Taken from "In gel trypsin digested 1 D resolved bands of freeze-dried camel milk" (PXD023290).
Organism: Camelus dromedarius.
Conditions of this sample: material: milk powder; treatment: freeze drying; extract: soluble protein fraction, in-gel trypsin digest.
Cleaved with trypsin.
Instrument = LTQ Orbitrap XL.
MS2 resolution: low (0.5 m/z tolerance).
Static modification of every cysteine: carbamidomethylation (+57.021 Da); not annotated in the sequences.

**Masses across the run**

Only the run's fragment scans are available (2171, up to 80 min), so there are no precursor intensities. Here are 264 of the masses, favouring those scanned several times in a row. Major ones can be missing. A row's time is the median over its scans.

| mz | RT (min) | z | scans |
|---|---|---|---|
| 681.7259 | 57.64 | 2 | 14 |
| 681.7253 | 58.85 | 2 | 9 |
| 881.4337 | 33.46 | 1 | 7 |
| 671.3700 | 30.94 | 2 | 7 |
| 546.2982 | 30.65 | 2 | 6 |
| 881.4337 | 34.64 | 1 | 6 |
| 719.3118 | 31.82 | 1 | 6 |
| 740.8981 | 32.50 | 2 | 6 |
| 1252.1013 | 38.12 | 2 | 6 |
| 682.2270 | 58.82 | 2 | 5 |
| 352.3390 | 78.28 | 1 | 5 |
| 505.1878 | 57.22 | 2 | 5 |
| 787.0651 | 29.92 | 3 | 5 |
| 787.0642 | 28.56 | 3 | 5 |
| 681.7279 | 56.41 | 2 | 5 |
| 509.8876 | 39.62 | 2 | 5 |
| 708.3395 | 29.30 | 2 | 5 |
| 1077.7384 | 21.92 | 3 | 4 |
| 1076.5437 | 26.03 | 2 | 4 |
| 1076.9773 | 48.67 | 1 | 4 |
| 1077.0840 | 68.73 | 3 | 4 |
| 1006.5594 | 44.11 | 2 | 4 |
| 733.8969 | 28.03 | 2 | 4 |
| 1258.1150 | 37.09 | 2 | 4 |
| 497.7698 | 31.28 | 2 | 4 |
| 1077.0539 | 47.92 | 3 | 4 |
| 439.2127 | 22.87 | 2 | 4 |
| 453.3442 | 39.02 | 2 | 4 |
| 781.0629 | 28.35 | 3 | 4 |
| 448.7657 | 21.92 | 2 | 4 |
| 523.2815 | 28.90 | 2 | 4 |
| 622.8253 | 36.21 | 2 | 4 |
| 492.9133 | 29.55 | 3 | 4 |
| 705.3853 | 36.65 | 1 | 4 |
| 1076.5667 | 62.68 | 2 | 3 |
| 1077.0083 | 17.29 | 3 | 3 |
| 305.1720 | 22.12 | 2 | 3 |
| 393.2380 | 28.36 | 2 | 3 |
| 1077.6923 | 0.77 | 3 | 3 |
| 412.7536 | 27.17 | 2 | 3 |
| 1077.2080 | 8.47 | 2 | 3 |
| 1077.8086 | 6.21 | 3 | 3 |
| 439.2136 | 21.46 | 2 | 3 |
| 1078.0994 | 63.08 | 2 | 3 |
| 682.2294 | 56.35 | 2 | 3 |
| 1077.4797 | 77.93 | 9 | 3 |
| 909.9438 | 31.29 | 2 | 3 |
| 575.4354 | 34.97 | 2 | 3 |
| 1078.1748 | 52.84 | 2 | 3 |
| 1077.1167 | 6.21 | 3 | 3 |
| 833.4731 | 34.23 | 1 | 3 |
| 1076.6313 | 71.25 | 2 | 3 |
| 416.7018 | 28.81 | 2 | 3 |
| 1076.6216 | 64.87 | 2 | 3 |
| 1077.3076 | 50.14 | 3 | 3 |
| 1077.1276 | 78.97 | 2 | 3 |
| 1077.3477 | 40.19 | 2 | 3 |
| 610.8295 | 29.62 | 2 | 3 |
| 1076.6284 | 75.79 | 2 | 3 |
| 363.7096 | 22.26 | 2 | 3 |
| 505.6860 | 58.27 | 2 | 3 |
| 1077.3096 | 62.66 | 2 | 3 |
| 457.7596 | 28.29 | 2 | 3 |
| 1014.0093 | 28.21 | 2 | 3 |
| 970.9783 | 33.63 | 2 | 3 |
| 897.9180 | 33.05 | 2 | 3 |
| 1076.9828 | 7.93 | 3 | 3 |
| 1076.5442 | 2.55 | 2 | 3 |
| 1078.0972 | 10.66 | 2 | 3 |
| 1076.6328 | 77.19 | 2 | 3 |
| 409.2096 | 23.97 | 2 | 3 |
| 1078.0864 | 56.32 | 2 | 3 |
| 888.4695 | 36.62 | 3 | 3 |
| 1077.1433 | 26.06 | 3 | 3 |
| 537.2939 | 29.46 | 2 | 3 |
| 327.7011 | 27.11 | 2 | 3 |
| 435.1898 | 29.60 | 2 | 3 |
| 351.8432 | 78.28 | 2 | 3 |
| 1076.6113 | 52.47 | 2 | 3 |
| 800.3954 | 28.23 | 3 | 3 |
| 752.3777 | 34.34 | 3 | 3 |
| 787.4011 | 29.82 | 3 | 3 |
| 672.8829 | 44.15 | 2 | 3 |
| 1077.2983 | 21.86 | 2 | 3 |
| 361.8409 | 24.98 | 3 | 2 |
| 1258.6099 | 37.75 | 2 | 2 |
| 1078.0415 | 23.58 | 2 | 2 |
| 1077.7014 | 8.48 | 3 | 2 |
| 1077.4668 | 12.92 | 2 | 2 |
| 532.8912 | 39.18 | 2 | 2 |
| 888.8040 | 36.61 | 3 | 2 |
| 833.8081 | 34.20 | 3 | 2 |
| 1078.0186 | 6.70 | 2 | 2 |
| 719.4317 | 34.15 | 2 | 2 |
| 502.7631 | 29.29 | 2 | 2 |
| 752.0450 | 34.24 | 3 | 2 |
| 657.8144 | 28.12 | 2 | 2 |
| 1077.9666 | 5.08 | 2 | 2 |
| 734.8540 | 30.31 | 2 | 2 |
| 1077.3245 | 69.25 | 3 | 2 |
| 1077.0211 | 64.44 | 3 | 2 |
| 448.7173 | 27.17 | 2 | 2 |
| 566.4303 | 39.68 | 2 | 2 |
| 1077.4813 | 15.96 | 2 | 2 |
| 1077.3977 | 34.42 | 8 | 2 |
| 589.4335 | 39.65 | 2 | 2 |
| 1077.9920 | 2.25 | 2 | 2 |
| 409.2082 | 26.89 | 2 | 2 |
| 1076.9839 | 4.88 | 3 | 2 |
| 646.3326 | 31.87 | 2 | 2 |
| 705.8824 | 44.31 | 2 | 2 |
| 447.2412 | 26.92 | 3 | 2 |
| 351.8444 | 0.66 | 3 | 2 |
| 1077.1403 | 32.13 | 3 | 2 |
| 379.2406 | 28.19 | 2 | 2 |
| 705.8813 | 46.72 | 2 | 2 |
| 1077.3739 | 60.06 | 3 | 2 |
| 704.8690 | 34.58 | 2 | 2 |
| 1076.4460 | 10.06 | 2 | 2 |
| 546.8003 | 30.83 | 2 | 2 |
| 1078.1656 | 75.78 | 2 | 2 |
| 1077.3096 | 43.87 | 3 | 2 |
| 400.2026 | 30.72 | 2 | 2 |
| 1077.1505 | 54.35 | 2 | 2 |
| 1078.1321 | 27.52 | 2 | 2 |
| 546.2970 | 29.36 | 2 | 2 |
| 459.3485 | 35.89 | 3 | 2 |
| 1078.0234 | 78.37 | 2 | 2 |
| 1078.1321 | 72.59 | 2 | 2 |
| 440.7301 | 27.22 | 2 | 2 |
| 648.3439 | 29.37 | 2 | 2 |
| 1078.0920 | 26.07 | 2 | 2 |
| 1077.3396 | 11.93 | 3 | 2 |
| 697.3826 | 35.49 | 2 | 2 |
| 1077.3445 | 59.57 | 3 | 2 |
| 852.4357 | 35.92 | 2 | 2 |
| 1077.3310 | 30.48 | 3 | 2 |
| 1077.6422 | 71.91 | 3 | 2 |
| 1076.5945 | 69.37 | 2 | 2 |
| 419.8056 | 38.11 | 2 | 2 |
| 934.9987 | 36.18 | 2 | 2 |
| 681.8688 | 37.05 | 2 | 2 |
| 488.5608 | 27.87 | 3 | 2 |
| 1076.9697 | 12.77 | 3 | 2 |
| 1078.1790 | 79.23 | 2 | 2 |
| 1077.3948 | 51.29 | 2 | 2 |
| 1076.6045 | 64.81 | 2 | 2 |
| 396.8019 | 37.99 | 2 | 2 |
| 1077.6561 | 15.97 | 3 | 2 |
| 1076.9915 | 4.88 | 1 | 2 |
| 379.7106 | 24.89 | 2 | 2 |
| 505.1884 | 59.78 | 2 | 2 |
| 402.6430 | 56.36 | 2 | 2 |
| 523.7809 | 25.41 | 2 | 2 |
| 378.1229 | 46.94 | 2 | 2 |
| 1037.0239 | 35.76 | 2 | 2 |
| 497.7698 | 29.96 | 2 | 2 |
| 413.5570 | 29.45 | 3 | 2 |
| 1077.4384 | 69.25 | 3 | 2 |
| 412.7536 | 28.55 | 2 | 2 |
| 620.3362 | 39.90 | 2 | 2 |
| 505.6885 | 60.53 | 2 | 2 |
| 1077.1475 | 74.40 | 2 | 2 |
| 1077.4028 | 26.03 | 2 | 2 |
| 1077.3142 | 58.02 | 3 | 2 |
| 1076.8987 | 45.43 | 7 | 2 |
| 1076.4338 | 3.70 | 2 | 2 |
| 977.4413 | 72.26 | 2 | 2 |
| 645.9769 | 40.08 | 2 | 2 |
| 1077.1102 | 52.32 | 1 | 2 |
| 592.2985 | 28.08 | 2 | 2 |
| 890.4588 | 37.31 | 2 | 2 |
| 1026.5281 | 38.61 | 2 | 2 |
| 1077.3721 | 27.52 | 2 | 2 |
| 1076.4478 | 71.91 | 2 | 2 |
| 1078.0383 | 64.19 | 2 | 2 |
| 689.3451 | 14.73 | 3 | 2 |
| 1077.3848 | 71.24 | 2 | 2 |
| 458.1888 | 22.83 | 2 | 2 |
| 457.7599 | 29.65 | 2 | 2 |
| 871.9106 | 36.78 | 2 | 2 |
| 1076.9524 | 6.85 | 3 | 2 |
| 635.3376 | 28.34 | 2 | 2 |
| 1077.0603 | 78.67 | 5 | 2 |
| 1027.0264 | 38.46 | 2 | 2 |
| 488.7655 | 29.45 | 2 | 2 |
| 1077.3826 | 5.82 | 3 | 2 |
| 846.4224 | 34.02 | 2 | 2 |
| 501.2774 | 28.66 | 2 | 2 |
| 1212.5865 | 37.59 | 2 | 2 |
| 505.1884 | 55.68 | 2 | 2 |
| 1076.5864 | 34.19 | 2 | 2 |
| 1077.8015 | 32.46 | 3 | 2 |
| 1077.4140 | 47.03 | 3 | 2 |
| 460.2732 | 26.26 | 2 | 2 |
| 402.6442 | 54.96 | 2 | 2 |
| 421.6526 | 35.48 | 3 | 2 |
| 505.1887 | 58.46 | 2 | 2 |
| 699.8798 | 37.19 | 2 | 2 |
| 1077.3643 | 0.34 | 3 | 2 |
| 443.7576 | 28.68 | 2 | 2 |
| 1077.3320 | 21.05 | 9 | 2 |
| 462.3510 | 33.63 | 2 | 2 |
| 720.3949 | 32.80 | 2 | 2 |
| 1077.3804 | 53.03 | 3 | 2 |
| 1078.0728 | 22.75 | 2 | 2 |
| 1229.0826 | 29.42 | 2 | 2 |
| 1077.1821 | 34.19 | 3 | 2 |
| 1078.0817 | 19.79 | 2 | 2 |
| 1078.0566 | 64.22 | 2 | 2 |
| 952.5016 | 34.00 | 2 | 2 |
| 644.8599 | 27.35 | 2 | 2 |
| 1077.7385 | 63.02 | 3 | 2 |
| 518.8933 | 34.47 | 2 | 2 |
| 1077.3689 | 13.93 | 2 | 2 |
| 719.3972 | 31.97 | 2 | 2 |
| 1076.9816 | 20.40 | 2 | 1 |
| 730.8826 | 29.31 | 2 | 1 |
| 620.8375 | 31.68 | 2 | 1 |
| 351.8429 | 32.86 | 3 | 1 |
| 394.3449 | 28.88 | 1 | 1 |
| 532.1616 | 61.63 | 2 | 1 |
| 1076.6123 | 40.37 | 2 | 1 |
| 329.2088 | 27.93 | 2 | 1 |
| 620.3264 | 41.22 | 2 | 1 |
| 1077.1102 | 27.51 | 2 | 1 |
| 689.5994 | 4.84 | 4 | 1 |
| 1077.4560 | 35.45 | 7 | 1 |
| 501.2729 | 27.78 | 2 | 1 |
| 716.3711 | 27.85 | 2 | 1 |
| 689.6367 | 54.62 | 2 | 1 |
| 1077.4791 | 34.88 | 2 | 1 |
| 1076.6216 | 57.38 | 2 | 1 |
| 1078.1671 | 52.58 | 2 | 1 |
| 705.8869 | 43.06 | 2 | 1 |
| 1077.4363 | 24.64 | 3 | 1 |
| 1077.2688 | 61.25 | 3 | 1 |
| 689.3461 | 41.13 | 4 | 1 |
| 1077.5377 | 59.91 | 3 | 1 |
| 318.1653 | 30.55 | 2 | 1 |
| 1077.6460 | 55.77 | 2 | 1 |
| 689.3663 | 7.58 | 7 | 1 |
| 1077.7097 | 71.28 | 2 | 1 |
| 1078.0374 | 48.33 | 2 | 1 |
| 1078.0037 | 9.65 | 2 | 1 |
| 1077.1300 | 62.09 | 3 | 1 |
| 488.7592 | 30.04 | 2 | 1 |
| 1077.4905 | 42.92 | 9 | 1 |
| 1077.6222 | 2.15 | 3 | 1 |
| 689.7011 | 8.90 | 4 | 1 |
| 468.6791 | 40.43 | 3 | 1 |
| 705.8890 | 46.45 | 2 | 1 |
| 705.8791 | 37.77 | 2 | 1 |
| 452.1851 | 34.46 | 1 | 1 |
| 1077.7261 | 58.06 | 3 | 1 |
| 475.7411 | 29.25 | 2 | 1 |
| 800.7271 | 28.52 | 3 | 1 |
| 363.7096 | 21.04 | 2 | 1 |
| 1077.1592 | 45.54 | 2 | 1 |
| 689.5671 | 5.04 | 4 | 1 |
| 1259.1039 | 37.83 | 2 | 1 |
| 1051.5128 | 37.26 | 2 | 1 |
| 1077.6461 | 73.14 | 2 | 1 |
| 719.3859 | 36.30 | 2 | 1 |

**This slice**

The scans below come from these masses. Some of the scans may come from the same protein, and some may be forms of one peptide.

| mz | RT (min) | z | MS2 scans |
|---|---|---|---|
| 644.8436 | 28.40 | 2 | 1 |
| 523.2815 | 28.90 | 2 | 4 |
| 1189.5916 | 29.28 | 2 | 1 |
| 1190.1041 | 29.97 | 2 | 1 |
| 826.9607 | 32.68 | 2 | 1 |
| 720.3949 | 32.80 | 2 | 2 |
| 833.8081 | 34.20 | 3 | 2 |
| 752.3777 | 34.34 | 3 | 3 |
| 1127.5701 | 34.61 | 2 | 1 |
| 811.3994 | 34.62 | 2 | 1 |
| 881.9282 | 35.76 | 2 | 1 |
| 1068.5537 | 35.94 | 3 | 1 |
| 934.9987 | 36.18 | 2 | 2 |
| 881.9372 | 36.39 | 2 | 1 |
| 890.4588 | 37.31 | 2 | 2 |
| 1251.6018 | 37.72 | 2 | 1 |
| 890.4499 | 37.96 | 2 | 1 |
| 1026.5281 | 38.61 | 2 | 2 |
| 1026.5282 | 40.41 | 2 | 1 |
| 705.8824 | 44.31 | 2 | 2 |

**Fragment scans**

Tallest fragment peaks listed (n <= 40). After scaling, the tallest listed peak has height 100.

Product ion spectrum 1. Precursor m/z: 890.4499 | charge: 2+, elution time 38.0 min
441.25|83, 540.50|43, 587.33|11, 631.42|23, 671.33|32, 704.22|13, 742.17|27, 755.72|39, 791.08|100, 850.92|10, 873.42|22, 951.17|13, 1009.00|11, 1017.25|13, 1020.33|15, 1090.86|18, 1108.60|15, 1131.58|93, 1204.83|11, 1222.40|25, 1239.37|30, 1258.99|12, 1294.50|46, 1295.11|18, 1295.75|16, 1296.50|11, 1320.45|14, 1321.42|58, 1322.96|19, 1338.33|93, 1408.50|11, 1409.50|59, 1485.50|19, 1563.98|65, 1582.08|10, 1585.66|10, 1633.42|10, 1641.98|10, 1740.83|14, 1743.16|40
First choice: VVATNYNQFAMVFFK via the M+1 peak, near certain
Fragment assignments:
441.25|83 = y3, 540.50|43 = y4, 587.33|11 = ?, 631.42|23 = b6-NH3, 671.33|32 = y5, 704.22|13 = ?, 742.17|27 = y6, 755.72|39 = y12^2, 791.08|100 = y13^2, 850.92|10 = ?, 873.42|22 = b8-NH3, 951.17|13 = ?, 1009.00|11 = ?, 1017.25|13 = y8, 1020.33|15 = b9-NH3, 1090.86|18 = ?, 1108.60|15 = b10, 1131.58|93 = y9, 1204.83|11 = ?, 1222.40|25 = b11-NH3, 1239.37|30 = b11, 1258.99|12 = ?, 1294.50|46 = y10, 1295.11|18 = ?, 1295.75|16 = ?, 1296.50|11 = ?, 1320.45|14 = b12-H2O, 1321.42|58 = ?, 1322.96|19 = ?, 1338.33|93 = b12, 1408.50|11 = y11, 1409.50|59 = ?, 1485.50|19 = b13, 1563.98|65 = ?, 1582.08|10 = ?, 1585.66|10 = ?, 1633.42|10 = ?, 1641.98|10 = ?, 1740.83|14 = ?, 1743.16|40 = ?

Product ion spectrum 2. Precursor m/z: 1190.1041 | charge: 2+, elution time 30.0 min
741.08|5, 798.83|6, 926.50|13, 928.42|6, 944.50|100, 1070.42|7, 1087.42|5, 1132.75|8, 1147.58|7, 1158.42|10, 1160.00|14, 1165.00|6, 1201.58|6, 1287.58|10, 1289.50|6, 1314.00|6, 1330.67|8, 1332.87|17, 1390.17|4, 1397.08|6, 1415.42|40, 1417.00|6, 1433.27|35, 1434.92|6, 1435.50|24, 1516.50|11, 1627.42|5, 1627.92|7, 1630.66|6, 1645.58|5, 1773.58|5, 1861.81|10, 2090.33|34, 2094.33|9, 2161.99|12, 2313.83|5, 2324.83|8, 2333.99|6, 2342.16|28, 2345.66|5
First choice: NTATQSEETKELTPGAATTLEGK via the M+2 peak, very likely
Fragment assignments:
741.08|5 = ?, 798.83|6 = ?, 926.50|13 = y10-H2O, 928.42|6 = ?, 944.50|100 = y10, 1070.42|7 = ?, 1087.42|5 = b21^2, 1132.75|8 = ?, 1147.58|7 = ?, 1158.42|10 = y12, 1160.00|14 = ?, 1165.00|6 = ?, 1201.58|6 = b11-H2O, 1287.58|10 = y13, 1289.50|6 = ?, 1314.00|6 = ?, 1330.67|8 = ?, 1332.87|17 = ?, 1390.17|4 = ?, 1397.08|6 = ?, 1415.42|40 = y14, 1417.00|6 = ?, 1433.27|35 = b13, 1434.92|6 = ?, 1435.50|24 = ?, 1516.50|11 = y15, 1627.42|5 = ?, 1627.92|7 = y16-H2O, 1630.66|6 = a16, 1645.58|5 = y16, 1773.58|5 = ?, 1861.81|10 = y18, 2090.33|34 = ?, 2094.33|9 = ?, 2161.99|12 = y21, 2313.83|5 = ?, 2324.83|8 = ?, 2333.99|6 = ?, 2342.16|28 = ?, 2345.66|5 = ?

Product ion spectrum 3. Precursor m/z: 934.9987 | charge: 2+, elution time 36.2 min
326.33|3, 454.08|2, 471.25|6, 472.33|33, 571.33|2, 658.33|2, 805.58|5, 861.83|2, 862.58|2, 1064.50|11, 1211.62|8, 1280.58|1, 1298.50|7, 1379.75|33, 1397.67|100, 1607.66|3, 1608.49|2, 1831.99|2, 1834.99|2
First choice: SLGLTDNHIIFSVPIDQ, very likely
Fragment assignments:
326.33|3 = ?, 454.08|2 = ?, 471.25|6 = ?, 472.33|33 = b5 or y4, 571.33|2 = y5, 658.33|2 = y6, 805.58|5 = y7, 861.83|2 = ?, 862.58|2 = ?, 1064.50|11 = b10, 1211.62|8 = b11, 1280.58|1 = b12-H2O, 1298.50|7 = b12, 1379.75|33 = b13-H2O, 1397.67|100 = y12, 1607.66|3 = b15, 1608.49|2 = b15 iso1, 1831.99|2 = ?, 1834.99|2 = ?

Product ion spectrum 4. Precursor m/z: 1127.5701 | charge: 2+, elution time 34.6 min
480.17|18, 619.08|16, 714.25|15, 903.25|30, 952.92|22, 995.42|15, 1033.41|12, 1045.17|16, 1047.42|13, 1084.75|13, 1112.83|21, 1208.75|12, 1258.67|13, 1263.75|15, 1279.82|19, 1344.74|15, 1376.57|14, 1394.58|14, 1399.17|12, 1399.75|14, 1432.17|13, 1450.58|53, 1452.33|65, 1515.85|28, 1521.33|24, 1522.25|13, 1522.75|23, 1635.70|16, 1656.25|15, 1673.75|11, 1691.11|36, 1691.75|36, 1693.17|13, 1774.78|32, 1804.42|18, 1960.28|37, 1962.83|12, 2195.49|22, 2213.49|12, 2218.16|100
First choice: WYVIGLAGNAVNKEEEGEFK via the M+1 peak, near certain
Fragment assignments:
480.17|18 = y4, 619.08|16 = b5, 714.25|15 = b6-H2O, 903.25|30 = y17^2, 952.92|22 = y18^2, 995.42|15 = y8, 1033.41|12 = ?, 1045.17|16 = ?, 1047.42|13 = ?, 1084.75|13 = ?, 1112.83|21 = ?, 1208.75|12 = y10, 1258.67|13 = b12, 1263.75|15 = ?, 1279.82|19 = y11, 1344.74|15 = ?, 1376.57|14 = y12-NH3, 1394.58|14 = ?, 1399.17|12 = ?, 1399.75|14 = ?, 1432.17|13 = ?, 1450.58|53 = y13, 1452.33|65 = ?, 1515.85|28 = b14, 1521.33|24 = ?, 1522.25|13 = ?, 1522.75|23 = ?, 1635.70|16 = ?, 1656.25|15 = ?, 1673.75|11 = y16-H2O, 1691.11|36 = ?, 1691.75|36 = y16, 1693.17|13 = ?, 1774.78|32 = ?, 1804.42|18 = ?, 1960.28|37 = ?, 1962.83|12 = ?, 2195.49|22 = ?, 2213.49|12 = ?, 2218.16|100 = ?

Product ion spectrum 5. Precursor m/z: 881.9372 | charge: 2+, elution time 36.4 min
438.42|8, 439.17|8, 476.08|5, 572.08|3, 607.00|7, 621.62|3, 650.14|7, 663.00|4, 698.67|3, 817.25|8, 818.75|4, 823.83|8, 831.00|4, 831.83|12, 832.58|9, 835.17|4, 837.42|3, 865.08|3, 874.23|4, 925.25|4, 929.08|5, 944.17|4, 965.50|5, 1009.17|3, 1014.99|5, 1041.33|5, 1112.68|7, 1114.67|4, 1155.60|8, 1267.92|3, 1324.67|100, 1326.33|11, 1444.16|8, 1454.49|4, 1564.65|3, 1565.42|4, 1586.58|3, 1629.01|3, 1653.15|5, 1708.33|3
First choice: VPLQPDFQDDQFQGK via the M+1 peak, near certain
Fragment assignments:
438.42|8 = b4, 439.17|8 = ?, 476.08|5 = ?, 572.08|3 = ?, 607.00|7 = ?, 621.62|3 = ?, 650.14|7 = ?, 663.00|4 = y11^2, 698.67|3 = ?, 817.25|8 = ?, 818.75|4 = ?, 823.83|8 = ?, 831.00|4 = ?, 831.83|12 = y14^2, 832.58|9 = ?, 835.17|4 = ?, 837.42|3 = y7, 865.08|3 = ?, 874.23|4 = ?, 925.25|4 = ?, 929.08|5 = ?, 944.17|4 = ?, 965.50|5 = y8, 1009.17|3 = ?, 1014.99|5 = ?, 1041.33|5 = ?, 1112.68|7 = y9, 1114.67|4 = ?, 1155.60|8 = b10, 1267.92|3 = ?, 1324.67|100 = y11, 1326.33|11 = ?, 1444.16|8 = ?, 1454.49|4 = ?, 1564.65|3 = ?, 1565.42|4 = ?, 1586.58|3 = ?, 1629.01|3 = ?, 1653.15|5 = ?, 1708.33|3 = ?

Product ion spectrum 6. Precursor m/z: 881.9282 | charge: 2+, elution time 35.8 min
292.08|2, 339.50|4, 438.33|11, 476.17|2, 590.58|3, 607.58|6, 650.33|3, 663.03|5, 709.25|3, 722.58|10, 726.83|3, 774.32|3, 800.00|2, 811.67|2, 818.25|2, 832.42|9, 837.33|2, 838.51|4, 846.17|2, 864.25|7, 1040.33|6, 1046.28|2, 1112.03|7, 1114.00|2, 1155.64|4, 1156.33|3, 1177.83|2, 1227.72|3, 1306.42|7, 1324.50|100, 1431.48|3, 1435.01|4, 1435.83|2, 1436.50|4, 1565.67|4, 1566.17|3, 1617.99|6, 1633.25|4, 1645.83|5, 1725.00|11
First choice: VPLQPDFQDDQFQGK via the M+1 peak, near certain
Fragment assignments:
292.08|2 = ?, 339.50|4 = ?, 438.33|11 = b4, 476.17|2 = ?, 590.58|3 = ?, 607.58|6 = y5, 650.33|3 = b6, 663.03|5 = y11^2, 709.25|3 = ?, 722.58|10 = y6, 726.83|3 = y12^2, 774.32|3 = ?, 800.00|2 = ?, 811.67|2 = ?, 818.25|2 = ?, 832.42|9 = ?, 837.33|2 = y7, 838.51|4 = ?, 846.17|2 = ?, 864.25|7 = ?, 1040.33|6 = b9, 1046.28|2 = ?, 1112.03|7 = ?, 1114.00|2 = ?, 1155.64|4 = b10, 1156.33|3 = ?, 1177.83|2 = ?, 1227.72|3 = y10, 1306.42|7 = ?, 1324.50|100 = y11, 1431.48|3 = ?, 1435.01|4 = ?, 1435.83|2 = ?, 1436.50|4 = ?, 1565.67|4 = y13, 1566.17|3 = ?, 1617.99|6 = ?, 1633.25|4 = ?, 1645.83|5 = y14-NH3, 1725.00|11 = ?

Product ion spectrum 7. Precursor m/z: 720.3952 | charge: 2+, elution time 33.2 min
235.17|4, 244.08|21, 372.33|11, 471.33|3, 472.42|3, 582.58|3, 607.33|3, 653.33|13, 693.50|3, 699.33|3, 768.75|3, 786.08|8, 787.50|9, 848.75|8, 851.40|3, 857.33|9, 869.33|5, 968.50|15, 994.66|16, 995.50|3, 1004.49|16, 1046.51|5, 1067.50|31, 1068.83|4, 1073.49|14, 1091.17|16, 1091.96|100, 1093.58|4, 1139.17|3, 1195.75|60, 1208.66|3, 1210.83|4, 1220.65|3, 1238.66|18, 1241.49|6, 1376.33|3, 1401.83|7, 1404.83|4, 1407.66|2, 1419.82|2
First choice: SLFPHASEVVKPQ via the M+1 peak, near certain
Fragment assignments:
235.17|4 = ?, 244.08|21 = y2, 372.33|11 = y3, 471.33|3 = y4, 472.42|3 = ?, 582.58|3 = ?, 607.33|3 = ?, 653.33|13 = b6, 693.50|3 = ?, 699.33|3 = y6, 768.75|3 = ?, 786.08|8 = ?, 787.50|9 = ?, 848.75|8 = ?, 851.40|3 = b8-H2O, 857.33|9 = y8, 869.33|5 = b8, 968.50|15 = b9, 994.66|16 = y9, 995.50|3 = y9 iso1, 1004.49|16 = ?, 1046.51|5 = ?, 1067.50|31 = b10, 1068.83|4 = ?, 1073.49|14 = y10-H2O, 1091.17|16 = ?, 1091.96|100 = y10, 1093.58|4 = ?, 1139.17|3 = ?, 1195.75|60 = b11, 1208.66|3 = ?, 1210.83|4 = ?, 1220.65|3 = y11-H2O, 1238.66|18 = y11, 1241.49|6 = ?, 1376.33|3 = ?, 1401.83|7 = ?, 1404.83|4 = ?, 1407.66|2 = ?, 1419.82|2 = ?

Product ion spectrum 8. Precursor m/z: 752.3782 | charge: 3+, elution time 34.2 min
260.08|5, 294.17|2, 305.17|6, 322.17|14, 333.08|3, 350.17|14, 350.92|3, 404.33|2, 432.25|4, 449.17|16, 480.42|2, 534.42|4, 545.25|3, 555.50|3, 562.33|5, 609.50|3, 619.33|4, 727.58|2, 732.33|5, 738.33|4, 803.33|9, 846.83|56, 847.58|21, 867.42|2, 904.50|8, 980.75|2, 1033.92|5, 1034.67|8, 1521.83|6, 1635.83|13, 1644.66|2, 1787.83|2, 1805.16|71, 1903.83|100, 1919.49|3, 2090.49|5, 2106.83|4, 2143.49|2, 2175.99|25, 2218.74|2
First choice: WYVIGLAGNAVNKEEEGEFK via the M+2 peak, toss-up; WYVIGLAGN[+0.9840]AVNKEEEGEFK via the M+1 peak, long shot; WYVIGLAGNAVN[+0.9840]KEEEGEFK via the M+1 peak, long shot
The 1 Da shift has two readings: isotope or deamidation.
Fragment assignments (first sequence):
260.08|5 = ?, 294.17|2 = y2, 305.17|6 = y5^2, 322.17|14 = a2, 333.08|3 = b2-NH3, 350.17|14 = b2, 350.92|3 = ?, 404.33|2 = ?, 432.25|4 = ?, 449.17|16 = b3, 480.42|2 = y4, 534.42|4 = a4, 545.25|3 = ?, 555.50|3 = y9^2, 562.33|5 = b4, 609.50|3 = y5, 619.33|4 = b5, 727.58|2 = ?, 732.33|5 = b6, 738.33|4 = y6, 803.33|9 = b7, 846.83|56 = y16^2, 847.58|21 = ?, 867.42|2 = y7, 904.50|8 = ?, 980.75|2 = b18^2, 1033.92|5 = y19^2, 1034.67|8 = ?, 1521.83|6 = y14, 1635.83|13 = ?, 1644.66|2 = b15, 1787.83|2 = ?, 1805.16|71 = y17, 1903.83|100 = y18, 1919.49|3 = ?, 2090.49|5 = ?, 2106.83|4 = b19, 2143.49|2 = ?, 2175.99|25 = ?, 2218.74|2 = ?

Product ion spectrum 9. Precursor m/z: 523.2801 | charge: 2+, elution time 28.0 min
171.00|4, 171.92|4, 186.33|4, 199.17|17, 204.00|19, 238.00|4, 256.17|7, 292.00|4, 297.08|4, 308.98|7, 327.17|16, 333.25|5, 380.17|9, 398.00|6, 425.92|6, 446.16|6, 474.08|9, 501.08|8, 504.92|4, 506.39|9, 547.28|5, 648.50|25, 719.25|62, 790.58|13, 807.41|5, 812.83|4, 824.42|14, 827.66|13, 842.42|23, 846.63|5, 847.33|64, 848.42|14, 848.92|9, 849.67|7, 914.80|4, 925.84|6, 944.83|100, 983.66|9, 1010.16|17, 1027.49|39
First choice: TPGAATTLEGK, near certain
Fragment assignments:
171.00|4 = a2, 171.92|4 = ?, 186.33|4 = ?, 199.17|17 = b2, 204.00|19 = y2, 238.00|4 = b3-H2O, 256.17|7 = b3, 292.00|4 = ?, 297.08|4 = ?, 308.98|7 = b4-H2O, 327.17|16 = b4, 333.25|5 = y3, 380.17|9 = b5-H2O, 398.00|6 = ?, 425.92|6 = ?, 446.16|6 = y4, 474.08|9 = ?, 501.08|8 = ?, 504.92|4 = ?, 506.39|9 = ?, 547.28|5 = y5, 648.50|25 = y6, 719.25|62 = y7, 790.58|13 = y8, 807.41|5 = ?, 812.83|4 = ?, 824.42|14 = b9-H2O, 827.66|13 = ?, 842.42|23 = b9, 846.63|5 = ?, 847.33|64 = y9, 848.42|14 = y9 iso1, 848.92|9 = ?, 849.67|7 = ?, 914.80|4 = ?, 925.84|6 = ?, 944.83|100 = y10, 983.66|9 = ?, 1010.16|17 = ?, 1027.49|39 = ?

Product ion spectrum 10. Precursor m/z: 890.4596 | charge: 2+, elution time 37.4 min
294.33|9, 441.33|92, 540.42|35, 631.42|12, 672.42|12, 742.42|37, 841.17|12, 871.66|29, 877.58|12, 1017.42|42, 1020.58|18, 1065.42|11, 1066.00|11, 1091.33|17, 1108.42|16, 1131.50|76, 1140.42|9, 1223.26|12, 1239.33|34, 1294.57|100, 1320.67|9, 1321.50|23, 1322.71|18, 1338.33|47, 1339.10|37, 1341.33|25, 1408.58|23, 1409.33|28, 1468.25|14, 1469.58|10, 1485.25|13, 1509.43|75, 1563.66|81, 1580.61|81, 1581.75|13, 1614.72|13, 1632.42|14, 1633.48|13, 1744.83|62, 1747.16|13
First choice: VVATNYNQFAMVFFK via the M+1 peak, near certain
Fragment assignments:
294.33|9 = y2, 441.33|92 = y3, 540.42|35 = y4, 631.42|12 = b6-NH3, 672.42|12 = ?, 742.42|37 = y6, 841.17|12 = ?, 871.66|29 = ?, 877.58|12 = ?, 1017.42|42 = y8, 1020.58|18 = ?, 1065.42|11 = ?, 1066.00|11 = ?, 1091.33|17 = b10-NH3, 1108.42|16 = b10, 1131.50|76 = y9, 1140.42|9 = ?, 1223.26|12 = ?, 1239.33|34 = b11, 1294.57|100 = y10, 1320.67|9 = b12-H2O, 1321.50|23 = b12-NH3, 1322.71|18 = ?, 1338.33|47 = b12, 1339.10|37 = ?, 1341.33|25 = ?, 1408.58|23 = y11, 1409.33|28 = ?, 1468.25|14 = ?, 1469.58|10 = ?, 1485.25|13 = ?, 1509.43|75 = y12, 1563.66|81 = y13-NH3, 1580.61|81 = y13, 1581.75|13 = y13 iso1, 1614.72|13 = b14-H2O, 1632.42|14 = ?, 1633.48|13 = ?, 1744.83|62 = ?, 1747.16|13 = ?

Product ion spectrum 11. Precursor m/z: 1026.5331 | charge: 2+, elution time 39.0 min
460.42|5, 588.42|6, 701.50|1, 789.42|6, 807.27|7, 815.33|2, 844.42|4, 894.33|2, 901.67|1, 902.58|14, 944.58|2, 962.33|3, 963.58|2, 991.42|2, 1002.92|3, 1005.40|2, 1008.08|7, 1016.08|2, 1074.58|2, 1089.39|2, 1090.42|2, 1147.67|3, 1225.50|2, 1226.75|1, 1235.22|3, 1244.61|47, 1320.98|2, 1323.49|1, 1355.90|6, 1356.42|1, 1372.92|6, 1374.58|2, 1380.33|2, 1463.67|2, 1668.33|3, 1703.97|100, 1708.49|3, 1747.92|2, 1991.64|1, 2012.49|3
First choice: TFVPSFQPGQFNLGNIER via the M+1 peak, near certain
Fragment assignments:
460.42|5 = ?, 588.42|6 = y5, 701.50|1 = y6, 789.42|6 = b7-H2O, 807.27|7 = b7, 815.33|2 = ?, 844.42|4 = ?, 894.33|2 = ?, 901.67|1 = ?, 902.58|14 = ?, 944.58|2 = ?, 962.33|3 = y8, 963.58|2 = ?, 991.42|2 = ?, 1002.92|3 = ?, 1005.40|2 = ?, 1008.08|7 = ?, 1016.08|2 = ?, 1074.58|2 = ?, 1089.39|2 = ?, 1090.42|2 = y9, 1147.67|3 = y10, 1225.50|2 = ?, 1226.75|1 = y11-H2O, 1235.22|3 = ?, 1244.61|47 = y11, 1320.98|2 = ?, 1323.49|1 = ?, 1355.90|6 = y12-NH3, 1356.42|1 = ?, 1372.92|6 = y12, 1374.58|2 = ?, 1380.33|2 = ?, 1463.67|2 = b13, 1668.33|3 = ?, 1703.97|100 = y15, 1708.49|3 = ?, 1747.92|2 = b16, 1991.64|1 = ?, 2012.49|3 = ?

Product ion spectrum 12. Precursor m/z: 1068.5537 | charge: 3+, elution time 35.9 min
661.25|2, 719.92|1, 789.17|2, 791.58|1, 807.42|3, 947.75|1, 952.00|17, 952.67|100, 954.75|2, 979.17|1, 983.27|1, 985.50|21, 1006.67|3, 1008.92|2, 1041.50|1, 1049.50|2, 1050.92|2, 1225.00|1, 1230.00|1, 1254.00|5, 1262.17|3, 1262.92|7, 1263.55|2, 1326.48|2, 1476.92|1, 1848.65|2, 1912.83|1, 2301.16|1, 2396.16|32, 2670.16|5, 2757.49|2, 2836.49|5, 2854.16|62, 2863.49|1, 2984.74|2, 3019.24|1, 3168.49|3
First choice: TFVPSFQPGQFNLGNIERYPGVQSYTVR via the M+2 peak, very likely
Fragment assignments:
661.25|2 = ?, 719.92|1 = ?, 789.17|2 = ?, 791.58|1 = ?, 807.42|3 = b7, 947.75|1 = ?, 952.00|17 = y25^3, 952.67|100 = ?, 954.75|2 = ?, 979.17|1 = ?, 983.27|1 = ?, 985.50|21 = y26^3, 1006.67|3 = y9, 1008.92|2 = ?, 1041.50|1 = ?, 1049.50|2 = ?, 1050.92|2 = ?, 1225.00|1 = ?, 1230.00|1 = ?, 1254.00|5 = y22-NH3^2, 1262.17|3 = y22^2, 1262.92|7 = ?, 1263.55|2 = ?, 1326.48|2 = ?, 1476.92|1 = ?, 1848.65|2 = ?, 1912.83|1 = ?, 2301.16|1 = ?, 2396.16|32 = ?, 2670.16|5 = y23, 2757.49|2 = y24, 2836.49|5 = y25-H2O, 2854.16|62 = y25, 2863.49|1 = ?, 2984.74|2 = ?, 3019.24|1 = ?, 3168.49|3 = ?

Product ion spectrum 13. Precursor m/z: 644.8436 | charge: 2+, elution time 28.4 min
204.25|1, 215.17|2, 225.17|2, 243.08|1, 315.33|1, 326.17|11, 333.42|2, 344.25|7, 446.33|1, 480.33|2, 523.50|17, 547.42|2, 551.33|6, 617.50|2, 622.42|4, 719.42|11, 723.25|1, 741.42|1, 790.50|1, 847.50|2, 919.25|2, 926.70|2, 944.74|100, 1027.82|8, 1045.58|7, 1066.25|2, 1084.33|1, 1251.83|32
First choice: ELTPGAATTLEGK via the M+1 peak, near certain
Fragment assignments:
204.25|1 = y2, 215.17|2 = a2, 225.17|2 = b2-H2O, 243.08|1 = ?, 315.33|1 = ?, 326.17|11 = b3-H2O, 333.42|2 = ?, 344.25|7 = b3, 446.33|1 = y4, 480.33|2 = b5-H2O, 523.50|17 = y11^2, 547.42|2 = y5, 551.33|6 = b6-H2O, 617.50|2 = ?, 622.42|4 = b7-H2O, 719.42|11 = y7, 723.25|1 = ?, 741.42|1 = b8, 790.50|1 = ?, 847.50|2 = ?, 919.25|2 = ?, 926.70|2 = ?, 944.74|100 = y10, 1027.82|8 = ?, 1045.58|7 = y11, 1066.25|2 = ?, 1084.33|1 = ?, 1251.83|32 = ?

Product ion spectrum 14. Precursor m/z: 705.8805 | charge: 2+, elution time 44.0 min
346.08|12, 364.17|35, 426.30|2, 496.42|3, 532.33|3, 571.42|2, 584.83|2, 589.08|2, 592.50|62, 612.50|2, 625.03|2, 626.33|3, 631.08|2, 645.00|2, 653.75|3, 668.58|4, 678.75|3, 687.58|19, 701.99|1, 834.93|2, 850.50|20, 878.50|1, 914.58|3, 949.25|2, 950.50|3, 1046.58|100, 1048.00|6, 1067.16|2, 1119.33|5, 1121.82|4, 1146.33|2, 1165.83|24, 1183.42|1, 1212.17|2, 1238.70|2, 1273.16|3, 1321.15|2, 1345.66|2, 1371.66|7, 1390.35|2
First choice: LLHPVPQESSFR via the M+1 peak, near certain
Fragment assignments:
346.08|12 = ?, 364.17|35 = b3, 426.30|2 = ?, 496.42|3 = y4, 532.33|3 = a5, 571.42|2 = ?, 584.83|2 = ?, 589.08|2 = ?, 592.50|62 = y10^2, 612.50|2 = ?, 625.03|2 = ?, 626.33|3 = ?, 631.08|2 = ?, 645.00|2 = ?, 653.75|3 = ?, 668.58|4 = ?, 678.75|3 = ?, 687.58|19 = ?, 701.99|1 = ?, 834.93|2 = ?, 850.50|20 = y7, 878.50|1 = ?, 914.58|3 = b8, 949.25|2 = ?, 950.50|3 = ?, 1046.58|100 = y9, 1048.00|6 = ?, 1067.16|2 = ?, 1119.33|5 = ?, 1121.82|4 = ?, 1146.33|2 = ?, 1165.83|24 = ?, 1183.42|1 = ?, 1212.17|2 = ?, 1238.70|2 = ?, 1273.16|3 = ?, 1321.15|2 = ?, 1345.66|2 = ?, 1371.66|7 = ?, 1390.35|2 = ?

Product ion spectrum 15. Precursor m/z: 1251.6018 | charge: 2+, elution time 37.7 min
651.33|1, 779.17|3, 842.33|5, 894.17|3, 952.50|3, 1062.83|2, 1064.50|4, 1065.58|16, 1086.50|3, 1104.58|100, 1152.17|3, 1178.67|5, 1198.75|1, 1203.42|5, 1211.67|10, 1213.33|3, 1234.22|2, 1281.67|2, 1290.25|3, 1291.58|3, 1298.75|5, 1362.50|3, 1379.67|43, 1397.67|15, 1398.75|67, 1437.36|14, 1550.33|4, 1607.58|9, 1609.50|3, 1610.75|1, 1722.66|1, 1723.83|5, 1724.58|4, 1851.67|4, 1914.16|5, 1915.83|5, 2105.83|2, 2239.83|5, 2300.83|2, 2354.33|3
First choice: SLGLTDNHIIFSVPIDQCIDDE via the M+1 peak, very likely
Fragment assignments:
651.33|1 = y5, 779.17|3 = y6, 842.33|5 = ?, 894.17|3 = y7, 952.50|3 = ?, 1062.83|2 = ?, 1064.50|4 = b10, 1065.58|16 = y18^2, 1086.50|3 = y9-H2O, 1104.58|100 = y9, 1152.17|3 = ?, 1178.67|5 = ?, 1198.75|1 = ?, 1203.42|5 = y10, 1211.67|10 = b11, 1213.33|3 = ?, 1234.22|2 = ?, 1281.67|2 = b12-NH3, 1290.25|3 = ?, 1291.58|3 = ?, 1298.75|5 = b12, 1362.50|3 = ?, 1379.67|43 = b13-H2O, 1397.67|15 = b13, 1398.75|67 = ?, 1437.36|14 = y12, 1550.33|4 = ?, 1607.58|9 = b15, 1609.50|3 = ?, 1610.75|1 = ?, 1722.66|1 = ?, 1723.83|5 = ?, 1724.58|4 = ?, 1851.67|4 = ?, 1914.16|5 = ?, 1915.83|5 = ?, 2105.83|2 = b19-H2O, 2239.83|5 = ?, 2300.83|2 = ?, 2354.33|3 = ?

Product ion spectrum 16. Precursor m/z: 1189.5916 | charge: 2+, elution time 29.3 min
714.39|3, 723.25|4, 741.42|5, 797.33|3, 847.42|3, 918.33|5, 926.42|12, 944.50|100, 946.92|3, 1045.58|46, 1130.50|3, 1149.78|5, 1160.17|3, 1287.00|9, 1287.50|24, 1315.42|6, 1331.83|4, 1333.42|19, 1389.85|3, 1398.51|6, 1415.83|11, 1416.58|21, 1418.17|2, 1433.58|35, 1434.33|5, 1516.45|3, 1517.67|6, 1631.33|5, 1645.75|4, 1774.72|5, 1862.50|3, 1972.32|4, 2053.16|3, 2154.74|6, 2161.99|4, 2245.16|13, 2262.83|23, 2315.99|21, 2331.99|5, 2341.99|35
First choice: NTATQSEETKELTPGAATTLEGK via the M+1 peak, toss-up; N[+0.9840]TATQSEETKELTPGAATTLEGK, toss-up
The 1 Da shift has two readings: isotope or deamidation.
Fragment assignments (first sequence):
714.39|3 = b7-H2O, 723.25|4 = ?, 741.42|5 = ?, 797.33|3 = ?, 847.42|3 = y9, 918.33|5 = ?, 926.42|12 = y10-H2O, 944.50|100 = y10, 946.92|3 = ?, 1045.58|46 = y11, 1130.50|3 = ?, 1149.78|5 = ?, 1160.17|3 = ?, 1287.00|9 = ?, 1287.50|24 = y13, 1315.42|6 = b12-NH3, 1331.83|4 = ?, 1333.42|19 = ?, 1389.85|3 = ?, 1398.51|6 = y14-NH3, 1415.83|11 = y14, 1416.58|21 = b13-NH3, 1418.17|2 = ?, 1433.58|35 = b13, 1434.33|5 = ?, 1516.45|3 = ?, 1517.67|6 = ?, 1631.33|5 = ?, 1645.75|4 = y16, 1774.72|5 = y17, 1862.50|3 = ?, 1972.32|4 = ?, 2053.16|3 = ?, 2154.74|6 = ?, 2161.99|4 = y21, 2245.16|13 = y22-H2O, 2262.83|23 = y22, 2315.99|21 = ?, 2331.99|5 = ?, 2341.99|35 = ?

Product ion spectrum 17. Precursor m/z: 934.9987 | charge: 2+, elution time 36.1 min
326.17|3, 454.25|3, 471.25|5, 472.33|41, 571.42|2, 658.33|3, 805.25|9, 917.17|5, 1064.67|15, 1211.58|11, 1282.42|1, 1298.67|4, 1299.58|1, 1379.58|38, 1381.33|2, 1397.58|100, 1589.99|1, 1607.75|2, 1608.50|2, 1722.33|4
The same precursor as scan 3 and at about the same time. Recurring here: scan 3's b10, b11, b12, b15, y5, y6, y7 and y12.
First choice: SLGLTDNHIIFSVPIDQ, very likely
Fragment assignments:
326.17|3 = ?, 454.25|3 = ?, 471.25|5 = ?, 472.33|41 = b5 or y4, 571.42|2 = y5, 658.33|3 = y6, 805.25|9 = y7, 917.17|5 = ?, 1064.67|15 = b10, 1211.58|11 = b11, 1282.42|1 = ?, 1298.67|4 = b12, 1299.58|1 = b12 iso1, 1379.58|38 = b13-H2O or y12-H2O, 1381.33|2 = ?, 1397.58|100 = y12, 1589.99|1 = b15-H2O, 1607.75|2 = b15, 1608.50|2 = ?, 1722.33|4 = ?

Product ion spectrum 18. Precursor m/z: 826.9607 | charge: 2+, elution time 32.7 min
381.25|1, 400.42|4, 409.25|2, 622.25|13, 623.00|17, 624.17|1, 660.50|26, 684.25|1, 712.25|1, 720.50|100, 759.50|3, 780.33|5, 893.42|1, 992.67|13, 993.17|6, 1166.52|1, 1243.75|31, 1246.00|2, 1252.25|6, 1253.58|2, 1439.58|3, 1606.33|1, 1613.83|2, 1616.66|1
First choice: VLPVPQQMVPYPQR via the M+1 peak, very likely
Fragment assignments:
381.25|1 = ?, 400.42|4 = y3, 409.25|2 = b4, 622.25|13 = y10^2, 623.00|17 = ?, 624.17|1 = ?, 660.50|26 = y5, 684.25|1 = ?, 712.25|1 = ?, 720.50|100 = y12^2, 759.50|3 = y6, 780.33|5 = ?, 893.42|1 = ?, 992.67|13 = b9, 993.17|6 = ?, 1166.52|1 = ?, 1243.75|31 = y10, 1246.00|2 = ?, 1252.25|6 = ?, 1253.58|2 = ?, 1439.58|3 = y12, 1606.33|1 = ?, 1613.83|2 = ?, 1616.66|1 = ?

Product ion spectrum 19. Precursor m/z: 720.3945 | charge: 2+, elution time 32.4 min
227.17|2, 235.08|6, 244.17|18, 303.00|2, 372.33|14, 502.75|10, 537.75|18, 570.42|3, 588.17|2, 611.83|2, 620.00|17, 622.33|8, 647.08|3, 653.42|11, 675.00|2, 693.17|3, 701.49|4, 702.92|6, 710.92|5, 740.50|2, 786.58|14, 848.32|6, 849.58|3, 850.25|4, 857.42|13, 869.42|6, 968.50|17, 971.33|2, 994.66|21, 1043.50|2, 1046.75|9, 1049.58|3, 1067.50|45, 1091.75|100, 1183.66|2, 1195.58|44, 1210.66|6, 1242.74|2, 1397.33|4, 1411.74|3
First choice: SLFPHASEVVKPQ via the M+1 peak, near certain
Fragment assignments:
227.17|2 = y2-NH3, 235.08|6 = ?, 244.17|18 = y2, 303.00|2 = ?, 372.33|14 = y3, 502.75|10 = ?, 537.75|18 = y10-H2O^2 or y10-NH3^2, 570.42|3 = y5, 588.17|2 = ?, 611.83|2 = ?, 620.00|17 = y11^2, 622.33|8 = ?, 647.08|3 = b12^2, 653.42|11 = b6, 675.00|2 = ?, 693.17|3 = ?, 701.49|4 = ?, 702.92|6 = ?, 710.92|5 = prec-H2O^2, 740.50|2 = b7, 786.58|14 = y7, 848.32|6 = ?, 849.58|3 = ?, 850.25|4 = ?, 857.42|13 = y8, 869.42|6 = b8, 968.50|17 = b9, 971.33|2 = ?, 994.66|21 = y9, 1043.50|2 = ?, 1046.75|9 = ?, 1049.58|3 = b10-H2O, 1067.50|45 = b10, 1091.75|100 = y10, 1183.66|2 = ?, 1195.58|44 = b11, 1210.66|6 = ?, 1242.74|2 = ?, 1397.33|4 = ?, 1411.74|3 = ?

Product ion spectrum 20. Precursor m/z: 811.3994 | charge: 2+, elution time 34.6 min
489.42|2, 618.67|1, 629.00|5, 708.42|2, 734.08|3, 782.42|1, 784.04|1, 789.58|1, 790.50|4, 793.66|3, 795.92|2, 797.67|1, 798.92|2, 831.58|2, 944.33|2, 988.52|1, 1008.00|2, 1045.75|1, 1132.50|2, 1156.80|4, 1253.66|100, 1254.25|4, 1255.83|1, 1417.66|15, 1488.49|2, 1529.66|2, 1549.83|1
First choice: GFYPPDINVEWQR via the M+1 peak, near certain
Fragment assignments:
489.42|2 = y3, 618.67|1 = ?, 629.00|5 = ?, 708.42|2 = ?, 734.08|3 = ?, 782.42|1 = ?, 784.04|1 = ?, 789.58|1 = ?, 790.50|4 = b7, 793.66|3 = ?, 795.92|2 = ?, 797.67|1 = ?, 798.92|2 = ?, 831.58|2 = y6, 944.33|2 = ?, 988.52|1 = ?, 1008.00|2 = ?, 1045.75|1 = ?, 1132.50|2 = b10, 1156.80|4 = y9, 1253.66|100 = y10, 1254.25|4 = ?, 1255.83|1 = ?, 1417.66|15 = ?, 1488.49|2 = ?, 1529.66|2 = ?, 1549.83|1 = ?

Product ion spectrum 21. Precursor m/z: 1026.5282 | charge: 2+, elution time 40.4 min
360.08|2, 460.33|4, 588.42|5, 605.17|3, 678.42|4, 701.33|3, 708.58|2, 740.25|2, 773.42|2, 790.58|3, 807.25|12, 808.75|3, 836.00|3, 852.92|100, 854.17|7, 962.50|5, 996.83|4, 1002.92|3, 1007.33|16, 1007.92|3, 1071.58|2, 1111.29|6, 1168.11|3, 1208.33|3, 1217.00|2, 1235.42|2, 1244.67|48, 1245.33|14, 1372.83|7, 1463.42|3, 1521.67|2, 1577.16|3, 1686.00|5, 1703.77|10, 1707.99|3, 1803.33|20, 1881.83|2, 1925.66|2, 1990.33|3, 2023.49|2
First choice: TFVPSFQPGQFNLGNIER via the M+1 peak, very likely
Fragment assignments:
360.08|2 = ?, 460.33|4 = ?, 588.42|5 = y5, 605.17|3 = ?, 678.42|4 = ?, 701.33|3 = y6, 708.58|2 = ?, 740.25|2 = ?, 773.42|2 = ?, 790.58|3 = b7-NH3, 807.25|12 = b7, 808.75|3 = ?, 836.00|3 = ?, 852.92|100 = y15^2, 854.17|7 = ?, 962.50|5 = y8, 996.83|4 = ?, 1002.92|3 = ?, 1007.33|16 = ?, 1007.92|3 = ?, 1071.58|2 = b10-H2O, 1111.29|6 = ?, 1168.11|3 = ?, 1208.33|3 = ?, 1217.00|2 = ?, 1235.42|2 = ?, 1244.67|48 = y11, 1245.33|14 = ?, 1372.83|7 = y12, 1463.42|3 = ?, 1521.67|2 = ?, 1577.16|3 = ?, 1686.00|5 = y15-H2O, 1703.77|10 = y15, 1707.99|3 = ?, 1803.33|20 = y16, 1881.83|2 = ?, 1925.66|2 = ?, 1990.33|3 = ?, 2023.49|2 = ?

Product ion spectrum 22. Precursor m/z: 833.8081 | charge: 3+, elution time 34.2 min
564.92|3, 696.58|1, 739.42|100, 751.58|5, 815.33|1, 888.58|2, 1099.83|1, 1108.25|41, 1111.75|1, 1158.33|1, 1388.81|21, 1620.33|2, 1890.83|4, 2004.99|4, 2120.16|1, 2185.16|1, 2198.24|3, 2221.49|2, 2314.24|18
First choice: LAVPINNQFIPYPNYAKPVAIR via the M+1 peak, toss-up; LAVPIN[+0.9840]NQFIPYPNYAKPVAIR, long shot; LAVPINN[+0.9840]QFIPYPNYAKPVAIR, long shot
The 1 Da shift has two readings: isotope or deamidation.
Fragment assignments (first sequence):
564.92|3 = y10^2, 696.58|1 = ?, 739.42|100 = y19^3, 751.58|5 = y13^2, 815.33|1 = ?, 888.58|2 = ?, 1099.83|1 = ?, 1108.25|41 = y19^2, 1111.75|1 = ?, 1158.33|1 = ?, 1388.81|21 = y12, 1620.33|2 = ?, 1890.83|4 = y16, 2004.99|4 = y17, 2120.16|1 = ?, 2185.16|1 = ?, 2198.24|3 = y19-NH3, 2221.49|2 = ?, 2314.24|18 = y20

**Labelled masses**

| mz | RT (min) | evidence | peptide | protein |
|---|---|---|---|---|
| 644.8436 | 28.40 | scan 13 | ELTPGAATTLEGK via the M+1 peak | GLYCAM1 |
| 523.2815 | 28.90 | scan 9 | TPGAATTLEGK | GLYCAM1 |
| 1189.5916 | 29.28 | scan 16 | NTATQSEETKELTPGAATTLEGK via the M+1 peak (uncertain) | GLYCAM1 |
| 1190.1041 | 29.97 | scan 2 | NTATQSEETKELTPGAATTLEGK via the M+2 peak | GLYCAM1 |
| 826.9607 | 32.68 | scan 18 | VLPVPQQMVPYPQR via the M+1 peak | CSN2 |
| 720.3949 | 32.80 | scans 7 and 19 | SLFPHASEVVKPQ via the M+1 peak | GLYCAM1 |
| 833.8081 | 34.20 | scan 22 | LAVPINNQFIPYPNYAKPVAIR via the M+1 peak (uncertain) | CSN3 |
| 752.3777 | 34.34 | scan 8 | WYVIGLAGNAVNKEEEGEFK via the M+2 peak (uncertain) | Neutrophil gelatinase-associated lipocalin (A0A5N4E963) |
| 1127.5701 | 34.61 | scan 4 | WYVIGLAGNAVNKEEEGEFK via the M+1 peak | Neutrophil gelatinase-associated lipocalin (A0A5N4E963) |
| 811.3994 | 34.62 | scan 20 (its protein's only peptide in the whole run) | GFYPPDINVEWQR via the M+1 peak | Ig gamma-3 chain C region (A0A5N4E196) (rests on one peptide) |
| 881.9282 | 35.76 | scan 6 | VPLQPDFQDDQFQGK via the M+1 peak | Neutrophil gelatinase-associated lipocalin (A0A5N4E963) |
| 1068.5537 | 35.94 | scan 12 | TFVPSFQPGQFNLGNIERYPGVQSYTVR via the M+2 peak | Neutrophil gelatinase-associated lipocalin (A0A5N4E963) |
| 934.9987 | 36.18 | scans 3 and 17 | SLGLTDNHIIFSVPIDQ | Neutrophil gelatinase-associated lipocalin (A0A5N4E963) |
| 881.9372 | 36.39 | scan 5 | VPLQPDFQDDQFQGK via the M+1 peak | Neutrophil gelatinase-associated lipocalin (A0A5N4E963) |
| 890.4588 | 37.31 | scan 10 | VVATNYNQFAMVFFK via the M+1 peak | Neutrophil gelatinase-associated lipocalin (A0A5N4E963) |
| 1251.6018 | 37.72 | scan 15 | SLGLTDNHIIFSVPIDQCIDDE via the M+1 peak | Neutrophil gelatinase-associated lipocalin (A0A5N4E963) |
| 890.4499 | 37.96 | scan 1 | VVATNYNQFAMVFFK via the M+1 peak | Neutrophil gelatinase-associated lipocalin (A0A5N4E963) |
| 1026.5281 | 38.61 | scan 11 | TFVPSFQPGQFNLGNIER via the M+1 peak | Neutrophil gelatinase-associated lipocalin (A0A5N4E963) |
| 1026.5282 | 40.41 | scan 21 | TFVPSFQPGQFNLGNIER via the M+1 peak | Neutrophil gelatinase-associated lipocalin (A0A5N4E963) |
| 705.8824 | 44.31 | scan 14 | LLHPVPQESSFR via the M+1 peak | GLYCAM1 |

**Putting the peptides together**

- Scans 1, 3, 4, 5, 6, 8, 10, 11, 12, 15, 17 and 21: 7 peptides of Neutrophil gelatinase-associated lipocalin (Cadr_000016289, A0A5N4E963). These scans cover residues 79-113, 145-187 and 221-242 of its 242 residues.
- Scans 2, 7, 9, 13, 14, 16 and 19: 5 peptides of Glycosylation-dependent cell adhesion molecule 1 (GLYCAM1, P15522). These scans cover residues 84-118 and 143-155 of its 155 residues.